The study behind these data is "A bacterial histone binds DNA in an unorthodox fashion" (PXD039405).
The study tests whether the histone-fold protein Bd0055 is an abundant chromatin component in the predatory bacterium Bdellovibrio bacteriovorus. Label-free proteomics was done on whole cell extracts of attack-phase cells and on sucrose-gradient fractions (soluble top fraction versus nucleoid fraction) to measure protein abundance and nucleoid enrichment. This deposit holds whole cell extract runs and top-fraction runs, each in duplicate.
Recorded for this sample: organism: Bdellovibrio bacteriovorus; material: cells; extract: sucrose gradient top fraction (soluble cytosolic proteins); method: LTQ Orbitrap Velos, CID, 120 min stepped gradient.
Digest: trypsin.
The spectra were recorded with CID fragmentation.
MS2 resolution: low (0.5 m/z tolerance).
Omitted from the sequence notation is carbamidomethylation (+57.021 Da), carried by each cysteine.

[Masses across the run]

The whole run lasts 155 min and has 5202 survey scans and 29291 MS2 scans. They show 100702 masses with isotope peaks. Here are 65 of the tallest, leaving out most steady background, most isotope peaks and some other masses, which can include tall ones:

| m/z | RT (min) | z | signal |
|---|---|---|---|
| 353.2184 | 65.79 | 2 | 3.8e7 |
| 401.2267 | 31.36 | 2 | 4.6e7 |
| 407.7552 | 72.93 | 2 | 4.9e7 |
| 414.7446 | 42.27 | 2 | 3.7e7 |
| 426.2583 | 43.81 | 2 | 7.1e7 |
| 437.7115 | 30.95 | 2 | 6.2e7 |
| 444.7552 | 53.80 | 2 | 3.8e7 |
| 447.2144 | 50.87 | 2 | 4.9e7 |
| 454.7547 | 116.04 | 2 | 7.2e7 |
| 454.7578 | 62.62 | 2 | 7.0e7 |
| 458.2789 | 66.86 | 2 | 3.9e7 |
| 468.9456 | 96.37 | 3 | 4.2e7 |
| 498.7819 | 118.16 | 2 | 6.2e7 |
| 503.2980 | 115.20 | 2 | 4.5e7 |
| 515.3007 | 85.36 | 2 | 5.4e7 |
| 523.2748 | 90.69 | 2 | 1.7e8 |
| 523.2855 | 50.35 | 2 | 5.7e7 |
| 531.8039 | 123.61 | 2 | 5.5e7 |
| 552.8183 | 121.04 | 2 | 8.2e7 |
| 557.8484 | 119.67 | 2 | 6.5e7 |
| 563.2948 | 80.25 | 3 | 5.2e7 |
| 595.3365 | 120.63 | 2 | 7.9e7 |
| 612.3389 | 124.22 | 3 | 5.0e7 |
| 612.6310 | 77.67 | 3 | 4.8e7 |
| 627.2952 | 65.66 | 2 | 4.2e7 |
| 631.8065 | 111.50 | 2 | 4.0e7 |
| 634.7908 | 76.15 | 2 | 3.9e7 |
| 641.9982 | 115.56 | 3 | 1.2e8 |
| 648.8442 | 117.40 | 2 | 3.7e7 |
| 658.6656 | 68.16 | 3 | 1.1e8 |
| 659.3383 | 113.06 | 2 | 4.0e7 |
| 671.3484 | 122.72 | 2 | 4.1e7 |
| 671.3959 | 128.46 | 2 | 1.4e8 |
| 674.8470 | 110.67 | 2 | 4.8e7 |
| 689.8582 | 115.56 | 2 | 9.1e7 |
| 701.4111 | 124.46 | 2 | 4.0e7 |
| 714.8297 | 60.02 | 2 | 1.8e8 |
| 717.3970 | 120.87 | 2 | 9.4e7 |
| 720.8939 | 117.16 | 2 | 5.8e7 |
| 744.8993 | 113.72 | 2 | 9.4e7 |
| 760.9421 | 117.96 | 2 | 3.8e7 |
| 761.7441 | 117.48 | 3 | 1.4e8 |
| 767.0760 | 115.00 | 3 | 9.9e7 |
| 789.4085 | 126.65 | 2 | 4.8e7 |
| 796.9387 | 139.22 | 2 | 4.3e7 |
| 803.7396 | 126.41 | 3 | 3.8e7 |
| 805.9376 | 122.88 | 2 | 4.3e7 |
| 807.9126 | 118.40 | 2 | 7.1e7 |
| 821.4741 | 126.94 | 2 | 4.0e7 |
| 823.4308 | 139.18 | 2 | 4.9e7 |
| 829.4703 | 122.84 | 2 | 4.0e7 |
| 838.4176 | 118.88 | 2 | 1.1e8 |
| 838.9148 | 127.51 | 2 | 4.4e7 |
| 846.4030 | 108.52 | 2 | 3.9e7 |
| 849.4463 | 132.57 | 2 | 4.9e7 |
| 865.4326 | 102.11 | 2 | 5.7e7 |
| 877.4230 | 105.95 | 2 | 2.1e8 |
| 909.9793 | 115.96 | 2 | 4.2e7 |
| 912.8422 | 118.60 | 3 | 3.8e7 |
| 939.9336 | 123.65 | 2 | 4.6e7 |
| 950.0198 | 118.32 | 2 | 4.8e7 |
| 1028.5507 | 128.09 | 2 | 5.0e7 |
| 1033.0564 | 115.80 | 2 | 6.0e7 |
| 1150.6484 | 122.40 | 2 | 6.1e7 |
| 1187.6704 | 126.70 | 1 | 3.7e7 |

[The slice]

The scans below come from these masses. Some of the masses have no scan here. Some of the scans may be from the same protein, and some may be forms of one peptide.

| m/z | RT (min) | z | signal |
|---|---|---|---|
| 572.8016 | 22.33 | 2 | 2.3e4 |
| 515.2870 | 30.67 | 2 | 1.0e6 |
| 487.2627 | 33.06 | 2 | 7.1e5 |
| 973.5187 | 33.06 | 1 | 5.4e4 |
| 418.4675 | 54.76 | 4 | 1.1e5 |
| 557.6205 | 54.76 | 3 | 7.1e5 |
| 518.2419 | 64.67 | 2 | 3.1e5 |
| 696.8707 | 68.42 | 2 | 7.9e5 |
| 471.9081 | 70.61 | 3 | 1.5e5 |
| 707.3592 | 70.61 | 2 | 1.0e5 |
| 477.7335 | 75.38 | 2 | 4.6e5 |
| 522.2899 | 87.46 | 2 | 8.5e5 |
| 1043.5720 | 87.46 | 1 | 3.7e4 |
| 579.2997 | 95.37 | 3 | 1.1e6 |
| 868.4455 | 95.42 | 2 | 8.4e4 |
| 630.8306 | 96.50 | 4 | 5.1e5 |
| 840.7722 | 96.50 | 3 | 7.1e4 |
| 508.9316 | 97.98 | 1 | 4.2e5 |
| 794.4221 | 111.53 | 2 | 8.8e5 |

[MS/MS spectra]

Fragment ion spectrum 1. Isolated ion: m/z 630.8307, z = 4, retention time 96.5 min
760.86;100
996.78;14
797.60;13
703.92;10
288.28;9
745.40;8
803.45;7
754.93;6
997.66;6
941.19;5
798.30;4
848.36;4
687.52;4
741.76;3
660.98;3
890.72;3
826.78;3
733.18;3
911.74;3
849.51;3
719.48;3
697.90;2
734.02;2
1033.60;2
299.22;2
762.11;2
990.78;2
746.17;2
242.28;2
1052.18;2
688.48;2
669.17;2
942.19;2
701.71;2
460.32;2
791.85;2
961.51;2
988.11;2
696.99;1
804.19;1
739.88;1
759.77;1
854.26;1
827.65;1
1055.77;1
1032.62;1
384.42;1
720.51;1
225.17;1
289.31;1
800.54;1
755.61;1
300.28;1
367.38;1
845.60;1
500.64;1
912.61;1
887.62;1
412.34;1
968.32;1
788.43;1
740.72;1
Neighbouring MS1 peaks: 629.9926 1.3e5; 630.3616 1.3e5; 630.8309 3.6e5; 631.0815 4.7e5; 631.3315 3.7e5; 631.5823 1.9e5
Ions assigned:
y2: 288.28
y6: 687.52
y13²⁺: 733.18
y14²⁺: 797.60
y16²⁺: 890.72
y17²⁺: 941.19
y19³⁺: 703.92
y22³⁺: 803.45
b3: 299.22
b21³⁺: 745.40
b14²⁺ or y21³⁺: 760.86
y6+i: 688.48
Plausible peptides:
1. IQGIEVTDAEKPTHNSLNIGDIR 99%

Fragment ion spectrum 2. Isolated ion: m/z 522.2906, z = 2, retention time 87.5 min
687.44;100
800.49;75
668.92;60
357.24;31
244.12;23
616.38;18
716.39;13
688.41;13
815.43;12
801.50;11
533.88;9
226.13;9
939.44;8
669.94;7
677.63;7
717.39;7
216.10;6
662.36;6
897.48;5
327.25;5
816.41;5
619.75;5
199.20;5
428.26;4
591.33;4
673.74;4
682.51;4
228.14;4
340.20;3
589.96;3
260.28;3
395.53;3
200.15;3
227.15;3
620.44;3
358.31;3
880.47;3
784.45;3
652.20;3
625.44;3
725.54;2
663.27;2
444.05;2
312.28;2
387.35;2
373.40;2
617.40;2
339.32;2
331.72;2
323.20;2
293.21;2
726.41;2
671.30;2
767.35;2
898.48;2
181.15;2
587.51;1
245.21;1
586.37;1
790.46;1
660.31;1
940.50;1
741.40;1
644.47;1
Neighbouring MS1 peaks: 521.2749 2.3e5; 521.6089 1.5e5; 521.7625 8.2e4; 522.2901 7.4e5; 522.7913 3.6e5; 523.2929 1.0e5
Ions assigned:
y2: 260.28
y5: 616.38
y6: 687.44
y7: 800.49
b2: 244.12
b3: 357.24
b4: 428.26
b6: 671.30
b7: 784.45
b8: 897.48
b2-H2O: 226.13
b3-NH3: 340.20
b8-NH3: 880.47
a2: 216.10
b3+i: 358.31
y5+i: 617.40
y6+i: 688.41
y7+i: 801.50
b8+i: 898.48
Plausible peptides:
1. NEIADQILK 99%

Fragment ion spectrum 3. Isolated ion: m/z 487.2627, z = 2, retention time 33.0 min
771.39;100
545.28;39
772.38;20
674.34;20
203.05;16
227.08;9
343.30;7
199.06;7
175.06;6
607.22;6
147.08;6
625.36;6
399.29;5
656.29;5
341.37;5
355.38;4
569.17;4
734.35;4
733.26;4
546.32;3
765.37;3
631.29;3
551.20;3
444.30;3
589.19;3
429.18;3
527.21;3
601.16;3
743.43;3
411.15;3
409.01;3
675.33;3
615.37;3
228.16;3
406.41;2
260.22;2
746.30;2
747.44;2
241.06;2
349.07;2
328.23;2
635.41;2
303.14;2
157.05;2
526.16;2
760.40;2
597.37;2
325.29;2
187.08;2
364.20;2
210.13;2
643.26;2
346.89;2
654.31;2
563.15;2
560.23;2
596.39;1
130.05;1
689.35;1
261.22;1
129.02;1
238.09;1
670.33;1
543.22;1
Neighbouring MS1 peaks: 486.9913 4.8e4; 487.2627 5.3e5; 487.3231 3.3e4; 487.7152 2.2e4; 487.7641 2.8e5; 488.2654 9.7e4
Ions assigned:
y1: 147.08
y3: 343.30
y4: 444.30
y5: 545.28
y6: 674.34
y7: 771.39
b2: 203.05
b4: 429.18
b6: 631.29
y5-H2O: 527.21
y6-H2O: 656.29
b4-H2O: 411.15
a2: 175.06
y5+i: 546.32
y6+i: 675.33
y7+i: 772.38
Plausible peptides:
1. TTPETTPVK 99%

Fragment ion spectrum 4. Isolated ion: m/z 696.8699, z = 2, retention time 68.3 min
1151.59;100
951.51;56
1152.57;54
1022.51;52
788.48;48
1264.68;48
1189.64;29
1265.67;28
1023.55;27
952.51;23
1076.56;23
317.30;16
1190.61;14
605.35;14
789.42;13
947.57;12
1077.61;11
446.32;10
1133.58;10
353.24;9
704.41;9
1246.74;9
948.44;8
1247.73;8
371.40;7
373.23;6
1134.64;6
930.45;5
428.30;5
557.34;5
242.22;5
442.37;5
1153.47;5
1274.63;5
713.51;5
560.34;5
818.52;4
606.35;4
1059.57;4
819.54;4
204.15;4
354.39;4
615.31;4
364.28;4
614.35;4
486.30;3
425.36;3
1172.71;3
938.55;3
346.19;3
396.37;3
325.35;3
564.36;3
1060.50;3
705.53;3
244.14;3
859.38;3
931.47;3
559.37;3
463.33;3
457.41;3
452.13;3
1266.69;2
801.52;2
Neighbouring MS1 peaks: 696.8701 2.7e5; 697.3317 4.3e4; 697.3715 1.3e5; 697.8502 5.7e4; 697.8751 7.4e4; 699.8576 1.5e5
Ions assigned:
y2: 204.15
y3: 317.30
y4: 446.32
y7: 788.48
y8: 951.51
y9: 1022.51
y10: 1151.59
y11: 1264.68
b2: 242.22
b3: 371.40
b4: 442.37
b5: 605.35
b6: 704.41
b7: 818.52
b8: 947.57
b9: 1076.56
b10: 1189.64
b11: 1246.74
y4-H2O: 428.30
y5-H2O: 557.34
y10-H2O: 1133.58
b3-H2O: 353.24
b4-NH3: 425.36
b7-NH3: 801.52
b8-NH3: 930.45
b9-NH3: 1059.57
b10-NH3: 1172.71
b5+i: 606.35
b6+i: 705.53
y7+i: 789.42
b8-NH3+i: 931.47
b8+i: 948.44
y8+i: 952.51
y9+i: 1023.55
b9-NH3+i: 1060.50
b9+i: 1077.61
y10+i: 1152.57
b10+i: 1190.61
y11+i: 1265.67
Plausible peptides:
1. KIEAYVNEEIGK 99%

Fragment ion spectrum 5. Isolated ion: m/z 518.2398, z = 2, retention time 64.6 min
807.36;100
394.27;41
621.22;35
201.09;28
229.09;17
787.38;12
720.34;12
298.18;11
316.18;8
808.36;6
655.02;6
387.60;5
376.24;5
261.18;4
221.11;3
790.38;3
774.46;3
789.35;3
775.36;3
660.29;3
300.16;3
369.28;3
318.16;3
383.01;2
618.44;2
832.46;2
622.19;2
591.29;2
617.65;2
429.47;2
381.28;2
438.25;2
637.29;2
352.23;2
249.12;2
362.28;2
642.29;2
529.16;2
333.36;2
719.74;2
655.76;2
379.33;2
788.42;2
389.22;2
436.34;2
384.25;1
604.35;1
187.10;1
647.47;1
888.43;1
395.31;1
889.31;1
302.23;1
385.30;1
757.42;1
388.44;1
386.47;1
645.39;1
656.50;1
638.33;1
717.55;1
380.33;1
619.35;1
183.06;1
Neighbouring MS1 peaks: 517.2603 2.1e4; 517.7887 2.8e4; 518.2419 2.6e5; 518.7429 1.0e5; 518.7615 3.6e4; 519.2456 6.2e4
Ions assigned:
y2: 261.18
y3: 376.24
y5: 621.22
y6: 720.34
y7: 807.36
b2: 229.09
b3: 316.18
b6: 660.29
b7: 775.36
y7-H2O: 789.35
y7-NH3: 790.38
b3-H2O: 298.18
a2: 201.09
y5+i: 622.19
y7+i: 808.36
Plausible peptides:
1. DISVNMDNK 99%

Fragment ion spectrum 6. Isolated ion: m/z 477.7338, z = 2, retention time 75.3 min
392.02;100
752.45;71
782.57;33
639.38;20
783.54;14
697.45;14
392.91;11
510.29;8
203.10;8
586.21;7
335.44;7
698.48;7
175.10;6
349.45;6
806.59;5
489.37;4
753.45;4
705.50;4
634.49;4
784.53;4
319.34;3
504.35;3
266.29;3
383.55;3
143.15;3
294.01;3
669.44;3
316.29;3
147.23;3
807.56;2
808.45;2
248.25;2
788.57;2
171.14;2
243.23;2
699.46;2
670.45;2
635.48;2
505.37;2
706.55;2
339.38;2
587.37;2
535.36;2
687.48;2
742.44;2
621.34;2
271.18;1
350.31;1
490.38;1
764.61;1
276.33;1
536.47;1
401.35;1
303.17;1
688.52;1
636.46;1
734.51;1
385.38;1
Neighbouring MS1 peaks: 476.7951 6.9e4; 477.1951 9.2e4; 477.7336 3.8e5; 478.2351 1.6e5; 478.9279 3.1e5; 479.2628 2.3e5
Ions assigned:
y1: 147.23
y4: 510.29
y5: 639.38
y6: 752.45
b2: 203.10
b3: 316.29
a2: 175.10
a5: 504.35
y6+i: 753.45
Plausible peptides:
1. AMLESFEK 95%

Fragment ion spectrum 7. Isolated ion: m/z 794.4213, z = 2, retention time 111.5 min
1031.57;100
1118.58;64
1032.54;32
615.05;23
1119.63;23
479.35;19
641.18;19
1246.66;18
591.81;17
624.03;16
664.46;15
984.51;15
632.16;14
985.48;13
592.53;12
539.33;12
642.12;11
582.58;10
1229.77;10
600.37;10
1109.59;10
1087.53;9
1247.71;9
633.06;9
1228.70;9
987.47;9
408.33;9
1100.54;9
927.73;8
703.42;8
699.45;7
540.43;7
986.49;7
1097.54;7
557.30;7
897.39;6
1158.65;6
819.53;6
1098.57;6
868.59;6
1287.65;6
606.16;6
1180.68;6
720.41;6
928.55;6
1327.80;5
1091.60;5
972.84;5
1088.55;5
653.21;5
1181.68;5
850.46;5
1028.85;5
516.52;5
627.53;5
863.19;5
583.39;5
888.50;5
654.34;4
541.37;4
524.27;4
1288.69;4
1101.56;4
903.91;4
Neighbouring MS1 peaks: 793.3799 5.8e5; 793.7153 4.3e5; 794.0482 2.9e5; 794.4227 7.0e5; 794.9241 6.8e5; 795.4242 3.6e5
Ions assigned:
y3: 408.33
y4: 479.35
y5: 592.53
y6: 720.41
y7: 819.53
y9: 1031.57
y10: 1118.58
y11: 1246.66
y11²⁺: 624.03
b5: 557.30
b6: 654.34
b8: 868.59
b10: 1109.59
b11: 1180.68
y6-NH3: 703.42
y10-H2O: 1100.54
y11-H2O: 1228.70
y11-H2O²⁺: 615.05
b5-H2O: 539.33
b8-H2O: 850.46
b10-H2O: 1091.60
y9+i: 1032.54
y10+i: 1119.63
b11+i: 1181.68
y11+i: 1247.71
Plausible peptides:
1. ELVQSPDVQIAFNK 99%

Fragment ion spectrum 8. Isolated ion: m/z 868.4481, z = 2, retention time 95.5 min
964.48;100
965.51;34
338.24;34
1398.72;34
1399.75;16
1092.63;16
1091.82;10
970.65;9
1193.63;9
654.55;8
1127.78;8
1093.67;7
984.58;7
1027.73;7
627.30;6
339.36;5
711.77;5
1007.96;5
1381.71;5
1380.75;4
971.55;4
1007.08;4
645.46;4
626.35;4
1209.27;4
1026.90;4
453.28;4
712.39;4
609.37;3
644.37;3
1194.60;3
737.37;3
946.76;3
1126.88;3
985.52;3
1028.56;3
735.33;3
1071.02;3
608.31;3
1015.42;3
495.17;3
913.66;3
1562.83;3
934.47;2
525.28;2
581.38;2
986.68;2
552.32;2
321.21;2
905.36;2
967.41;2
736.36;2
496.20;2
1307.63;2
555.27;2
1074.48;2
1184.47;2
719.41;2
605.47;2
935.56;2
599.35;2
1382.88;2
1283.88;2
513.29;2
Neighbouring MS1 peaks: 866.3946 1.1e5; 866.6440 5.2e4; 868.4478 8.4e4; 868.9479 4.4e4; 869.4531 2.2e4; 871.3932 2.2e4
Ions assigned:
y2: 338.24
y3: 453.28
y4: 552.32
y8: 964.48
y9: 1092.63
y10: 1193.63
y11: 1307.63
y11²⁺: 654.55
b6: 644.37
b9: 984.58
b13: 1398.72
y2-NH3: 321.21
y6-NH3: 735.33
b5-H2O: 525.28
b6-H2O: 626.35
b6-NH3: 627.30
b9-NH3: 967.41
b13-H2O: 1380.75
b13-NH3: 1381.71
y8+i: 965.51
b9+i: 985.52
y9+i: 1093.67
y10+i: 1194.60
b13-NH3+i: 1382.88
b13+i: 1399.75
Plausible peptides:
1. LSLDNTKPDSIVDYR 99%

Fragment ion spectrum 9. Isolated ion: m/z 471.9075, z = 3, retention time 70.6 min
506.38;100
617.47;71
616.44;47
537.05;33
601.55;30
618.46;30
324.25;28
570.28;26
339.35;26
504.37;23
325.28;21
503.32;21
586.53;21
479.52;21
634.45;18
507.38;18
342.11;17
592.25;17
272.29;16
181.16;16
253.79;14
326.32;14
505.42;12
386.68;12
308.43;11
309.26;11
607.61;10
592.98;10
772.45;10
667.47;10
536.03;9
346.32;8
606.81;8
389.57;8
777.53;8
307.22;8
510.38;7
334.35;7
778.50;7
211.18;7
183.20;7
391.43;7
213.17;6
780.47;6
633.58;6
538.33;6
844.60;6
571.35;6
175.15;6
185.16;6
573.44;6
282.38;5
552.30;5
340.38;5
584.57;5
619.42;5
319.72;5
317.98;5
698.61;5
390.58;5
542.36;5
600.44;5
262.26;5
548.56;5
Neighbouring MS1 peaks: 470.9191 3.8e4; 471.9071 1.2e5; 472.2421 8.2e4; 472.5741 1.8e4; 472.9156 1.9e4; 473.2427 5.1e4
Ions assigned:
y1: 175.15
y2: 272.29
y4: 506.38
y4²⁺: 253.79
y5: 634.45
y7: 844.60
y8²⁺: 479.52
y9²⁺: 537.05
y10²⁺: 601.55
b2: 213.17
b3: 342.11
b5: 570.28
b6: 667.47
b6²⁺: 334.35
b7: 780.47
b9²⁺: 503.32
y5-H2O: 616.44
b3-H2O: 324.25
b5-H2O: 552.30
a2: 185.16
a5: 542.36
y4+i: 507.38
b5+i: 571.35
Plausible peptides:
1. DPEDIPLQPHPR 99%

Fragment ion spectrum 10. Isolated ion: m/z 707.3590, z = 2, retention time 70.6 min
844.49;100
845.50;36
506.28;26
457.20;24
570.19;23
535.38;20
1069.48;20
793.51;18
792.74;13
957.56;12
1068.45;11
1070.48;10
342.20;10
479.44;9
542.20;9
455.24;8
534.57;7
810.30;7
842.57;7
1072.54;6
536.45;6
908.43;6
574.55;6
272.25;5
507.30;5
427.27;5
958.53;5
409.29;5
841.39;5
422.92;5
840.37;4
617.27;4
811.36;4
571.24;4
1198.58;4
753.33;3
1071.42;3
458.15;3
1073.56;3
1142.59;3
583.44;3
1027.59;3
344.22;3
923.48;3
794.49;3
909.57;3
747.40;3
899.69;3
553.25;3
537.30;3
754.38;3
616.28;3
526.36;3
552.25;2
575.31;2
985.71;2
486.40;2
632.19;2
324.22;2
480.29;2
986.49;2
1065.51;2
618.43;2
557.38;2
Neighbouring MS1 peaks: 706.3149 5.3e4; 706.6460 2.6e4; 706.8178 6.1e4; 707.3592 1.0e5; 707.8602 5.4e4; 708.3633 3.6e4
The same neutral mass as scan 9, in a different charge state and at about the same time. Shared peaks include scan 9's b3, b5, y2, y4, y7 and y8²⁺.
Ions assigned:
y2: 272.25
y3: 409.29
y4: 506.28
y6: 747.40
y7: 844.49
y8: 957.56
y8²⁺: 479.44
y9: 1072.54
b3: 342.20
b4: 457.20
b5: 570.19
b8: 908.43
b10: 1142.59
y5-H2O: 616.28
y5-NH3: 617.27
b3-H2O: 324.22
b5-H2O: 552.25
a5: 542.20
b4+i: 458.15
y4+i: 507.30
b5+i: 571.24
y5-NH3+i: 618.43
y7+i: 845.50
b8+i: 909.57
y8+i: 958.53
y9+i: 1073.56
Plausible peptides:
1. DPEDIPLQPHPR 99%

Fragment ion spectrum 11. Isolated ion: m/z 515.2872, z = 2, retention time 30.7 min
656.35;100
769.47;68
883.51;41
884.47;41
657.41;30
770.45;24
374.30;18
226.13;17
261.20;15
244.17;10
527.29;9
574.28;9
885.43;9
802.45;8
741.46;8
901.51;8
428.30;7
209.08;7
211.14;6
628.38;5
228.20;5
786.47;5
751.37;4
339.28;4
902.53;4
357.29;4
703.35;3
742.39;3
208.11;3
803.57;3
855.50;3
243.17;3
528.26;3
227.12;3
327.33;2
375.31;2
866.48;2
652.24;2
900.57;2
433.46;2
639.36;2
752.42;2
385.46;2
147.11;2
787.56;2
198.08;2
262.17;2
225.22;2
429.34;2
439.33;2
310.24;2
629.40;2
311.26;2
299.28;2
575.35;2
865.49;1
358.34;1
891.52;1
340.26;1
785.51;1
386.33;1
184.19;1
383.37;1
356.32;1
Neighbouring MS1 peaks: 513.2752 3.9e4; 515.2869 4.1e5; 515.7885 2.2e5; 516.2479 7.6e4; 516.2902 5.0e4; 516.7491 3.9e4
Ions assigned:
y1: 147.11
y2: 261.20
y3: 374.30
y5: 574.28
y6: 703.35
y7: 802.45
b2: 228.20
b3: 327.33
b5: 527.29
b6: 656.35
b7: 769.47
b8: 883.51
y2-NH3: 244.17
y3-NH3: 357.29
b2-NH3: 211.14
b6-NH3: 639.36
b7-H2O: 751.37
b8-NH3: 866.48
a4: 428.30
a6: 628.38
a7: 741.46
a8: 855.50
y3-NH3+i: 358.34
y3+i: 375.31
b5+i: 528.26
y5+i: 575.35
b6+i: 657.41
b7+i: 770.45
y7+i: 803.57
Plausible peptides:
1. ARVEAEINK 99%

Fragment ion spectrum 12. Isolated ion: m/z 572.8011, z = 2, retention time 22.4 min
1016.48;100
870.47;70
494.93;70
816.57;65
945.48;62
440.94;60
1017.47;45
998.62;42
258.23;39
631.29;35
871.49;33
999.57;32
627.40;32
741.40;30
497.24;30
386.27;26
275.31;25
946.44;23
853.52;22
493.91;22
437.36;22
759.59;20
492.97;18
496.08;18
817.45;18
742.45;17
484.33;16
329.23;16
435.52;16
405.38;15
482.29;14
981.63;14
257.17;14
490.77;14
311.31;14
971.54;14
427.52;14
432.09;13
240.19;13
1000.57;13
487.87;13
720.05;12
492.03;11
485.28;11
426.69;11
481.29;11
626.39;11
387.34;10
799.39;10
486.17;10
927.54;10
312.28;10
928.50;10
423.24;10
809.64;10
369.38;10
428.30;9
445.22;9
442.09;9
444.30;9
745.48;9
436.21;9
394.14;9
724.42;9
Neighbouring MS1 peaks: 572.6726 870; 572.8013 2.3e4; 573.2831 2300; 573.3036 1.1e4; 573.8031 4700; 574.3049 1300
Ions assigned:
y2: 275.31
y5: 631.29
y6: 759.59
y7: 816.57
y8: 945.48
y9: 1016.48
b3: 329.23
b4: 386.27
b6: 627.40
b7: 741.40
b8: 870.47
b9: 998.62
y2-H2O: 257.17
y8-H2O: 927.54
b3-H2O: 311.31
b7-NH3: 724.42
b8-NH3: 853.52
b7+i: 742.45
y7+i: 817.45
b8+i: 871.49
y8+i: 946.44
b9+i: 999.57
y9+i: 1017.47
Plausible peptides:
1. KAEGQLNEQK 99%

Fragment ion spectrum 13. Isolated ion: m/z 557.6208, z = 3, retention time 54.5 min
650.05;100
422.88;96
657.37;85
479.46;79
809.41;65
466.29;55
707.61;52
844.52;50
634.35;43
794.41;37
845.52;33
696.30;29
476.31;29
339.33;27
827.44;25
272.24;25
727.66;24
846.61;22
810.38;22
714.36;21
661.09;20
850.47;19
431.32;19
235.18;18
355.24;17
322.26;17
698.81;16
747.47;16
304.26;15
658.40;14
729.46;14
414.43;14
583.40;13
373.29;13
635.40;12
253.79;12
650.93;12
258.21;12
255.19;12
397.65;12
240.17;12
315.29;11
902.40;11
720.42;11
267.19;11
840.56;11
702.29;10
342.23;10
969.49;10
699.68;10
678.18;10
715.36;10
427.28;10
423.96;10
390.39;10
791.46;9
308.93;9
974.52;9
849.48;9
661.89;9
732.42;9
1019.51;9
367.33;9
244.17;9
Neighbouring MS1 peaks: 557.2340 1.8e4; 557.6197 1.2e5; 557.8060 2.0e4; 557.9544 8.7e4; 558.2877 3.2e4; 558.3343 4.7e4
Relative to scan 10, this peptide measures about 257.14 Da heavier. Shared peaks include scan 10's y2, y6, y7 and y8²⁺. Shifted by that mass: that scan's b4 to 714.36 (b6 here), b5 to 827.44 (b7 here).
Ions assigned:
y2: 272.24
y4²⁺: 253.79
y5: 634.35
y6: 747.47
y7: 844.52
y7²⁺: 422.88
y8²⁺: 479.46
y11²⁺: 650.05
y12²⁺: 707.61
b2: 258.21
b3: 373.29
b6: 714.36
b7: 827.44
b7²⁺: 414.43
b10²⁺: 583.40
y2-NH3: 255.19
y6-H2O: 729.46
b2-H2O: 240.17
b3-H2O: 355.24
b6-H2O: 696.30
b7-H2O: 809.41
b9-H2O: 1019.51
y5+i: 635.40
b6+i: 715.36
b7-H2O+i: 810.38
y7+i: 845.52
Plausible peptides:
1. EKDPEDIPLQPHPR 99%

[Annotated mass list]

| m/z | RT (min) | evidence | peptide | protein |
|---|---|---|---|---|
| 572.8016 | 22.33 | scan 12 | KAEGQLNEQK | TIGR03545 family protein (Q6MJ40) |
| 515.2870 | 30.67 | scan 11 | ARVEAEINK | TIGR03545 family protein (Q6MJ40) |
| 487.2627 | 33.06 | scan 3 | TTPETTPVK | TIGR03545 family protein (Q6MJ40) |
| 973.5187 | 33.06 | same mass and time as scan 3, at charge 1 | TTPETTPVK | TIGR03545 family protein (Q6MJ40) |
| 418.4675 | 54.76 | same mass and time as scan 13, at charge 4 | EKDPEDIPLQPHPR | TIGR03545 family protein (Q6MJ40) |
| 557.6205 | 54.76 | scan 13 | EKDPEDIPLQPHPR | TIGR03545 family protein (Q6MJ40) |
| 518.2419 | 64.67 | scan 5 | DISVNMDNK | TIGR03545 family protein (Q6MJ40) |
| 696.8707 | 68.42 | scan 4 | KIEAYVNEEIGK | TIGR03545 family protein (Q6MJ40) |
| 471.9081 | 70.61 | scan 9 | DPEDIPLQPHPR | TIGR03545 family protein (Q6MJ40) |
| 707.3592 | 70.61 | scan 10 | DPEDIPLQPHPR | TIGR03545 family protein (Q6MJ40) |
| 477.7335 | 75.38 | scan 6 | AMLESFEK | TIGR03545 family protein (Q6MJ40) |
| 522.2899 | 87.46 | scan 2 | NEIADQILK | TIGR03545 family protein (Q6MJ40) |
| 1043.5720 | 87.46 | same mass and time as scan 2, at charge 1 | NEIADQILK | TIGR03545 family protein (Q6MJ40) |
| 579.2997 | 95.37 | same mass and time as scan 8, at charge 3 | LSLDNTKPDSIVDYR | TIGR03545 family protein (Q6MJ40) |
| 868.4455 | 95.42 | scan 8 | LSLDNTKPDSIVDYR | TIGR03545 family protein (Q6MJ40) |
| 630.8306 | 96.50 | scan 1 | IQGIEVTDAEKPTHNSLNIGDIR | TIGR03545 family protein (Q6MJ40) |
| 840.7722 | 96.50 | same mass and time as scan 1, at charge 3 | IQGIEVTDAEKPTHNSLNIGDIR | TIGR03545 family protein (Q6MJ40) |
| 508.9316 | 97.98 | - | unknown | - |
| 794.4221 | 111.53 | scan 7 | ELVQSPDVQIAFNK | TIGR03545 family protein (Q6MJ40) |

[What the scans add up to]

- Scans 1, 2, 3, 4, 5, 6, 7, 8, 9, 10, 11, 12 and 13: 12 peptides of TIGR03545 family protein (Bd2946, Q6MJ40). These scans cover residues 2-10, 77-99, 194-201, 347-360, 435-449, 461-474, 490-498, 510-518, 570-581, 584-592 and 603-612 of its 651 residues.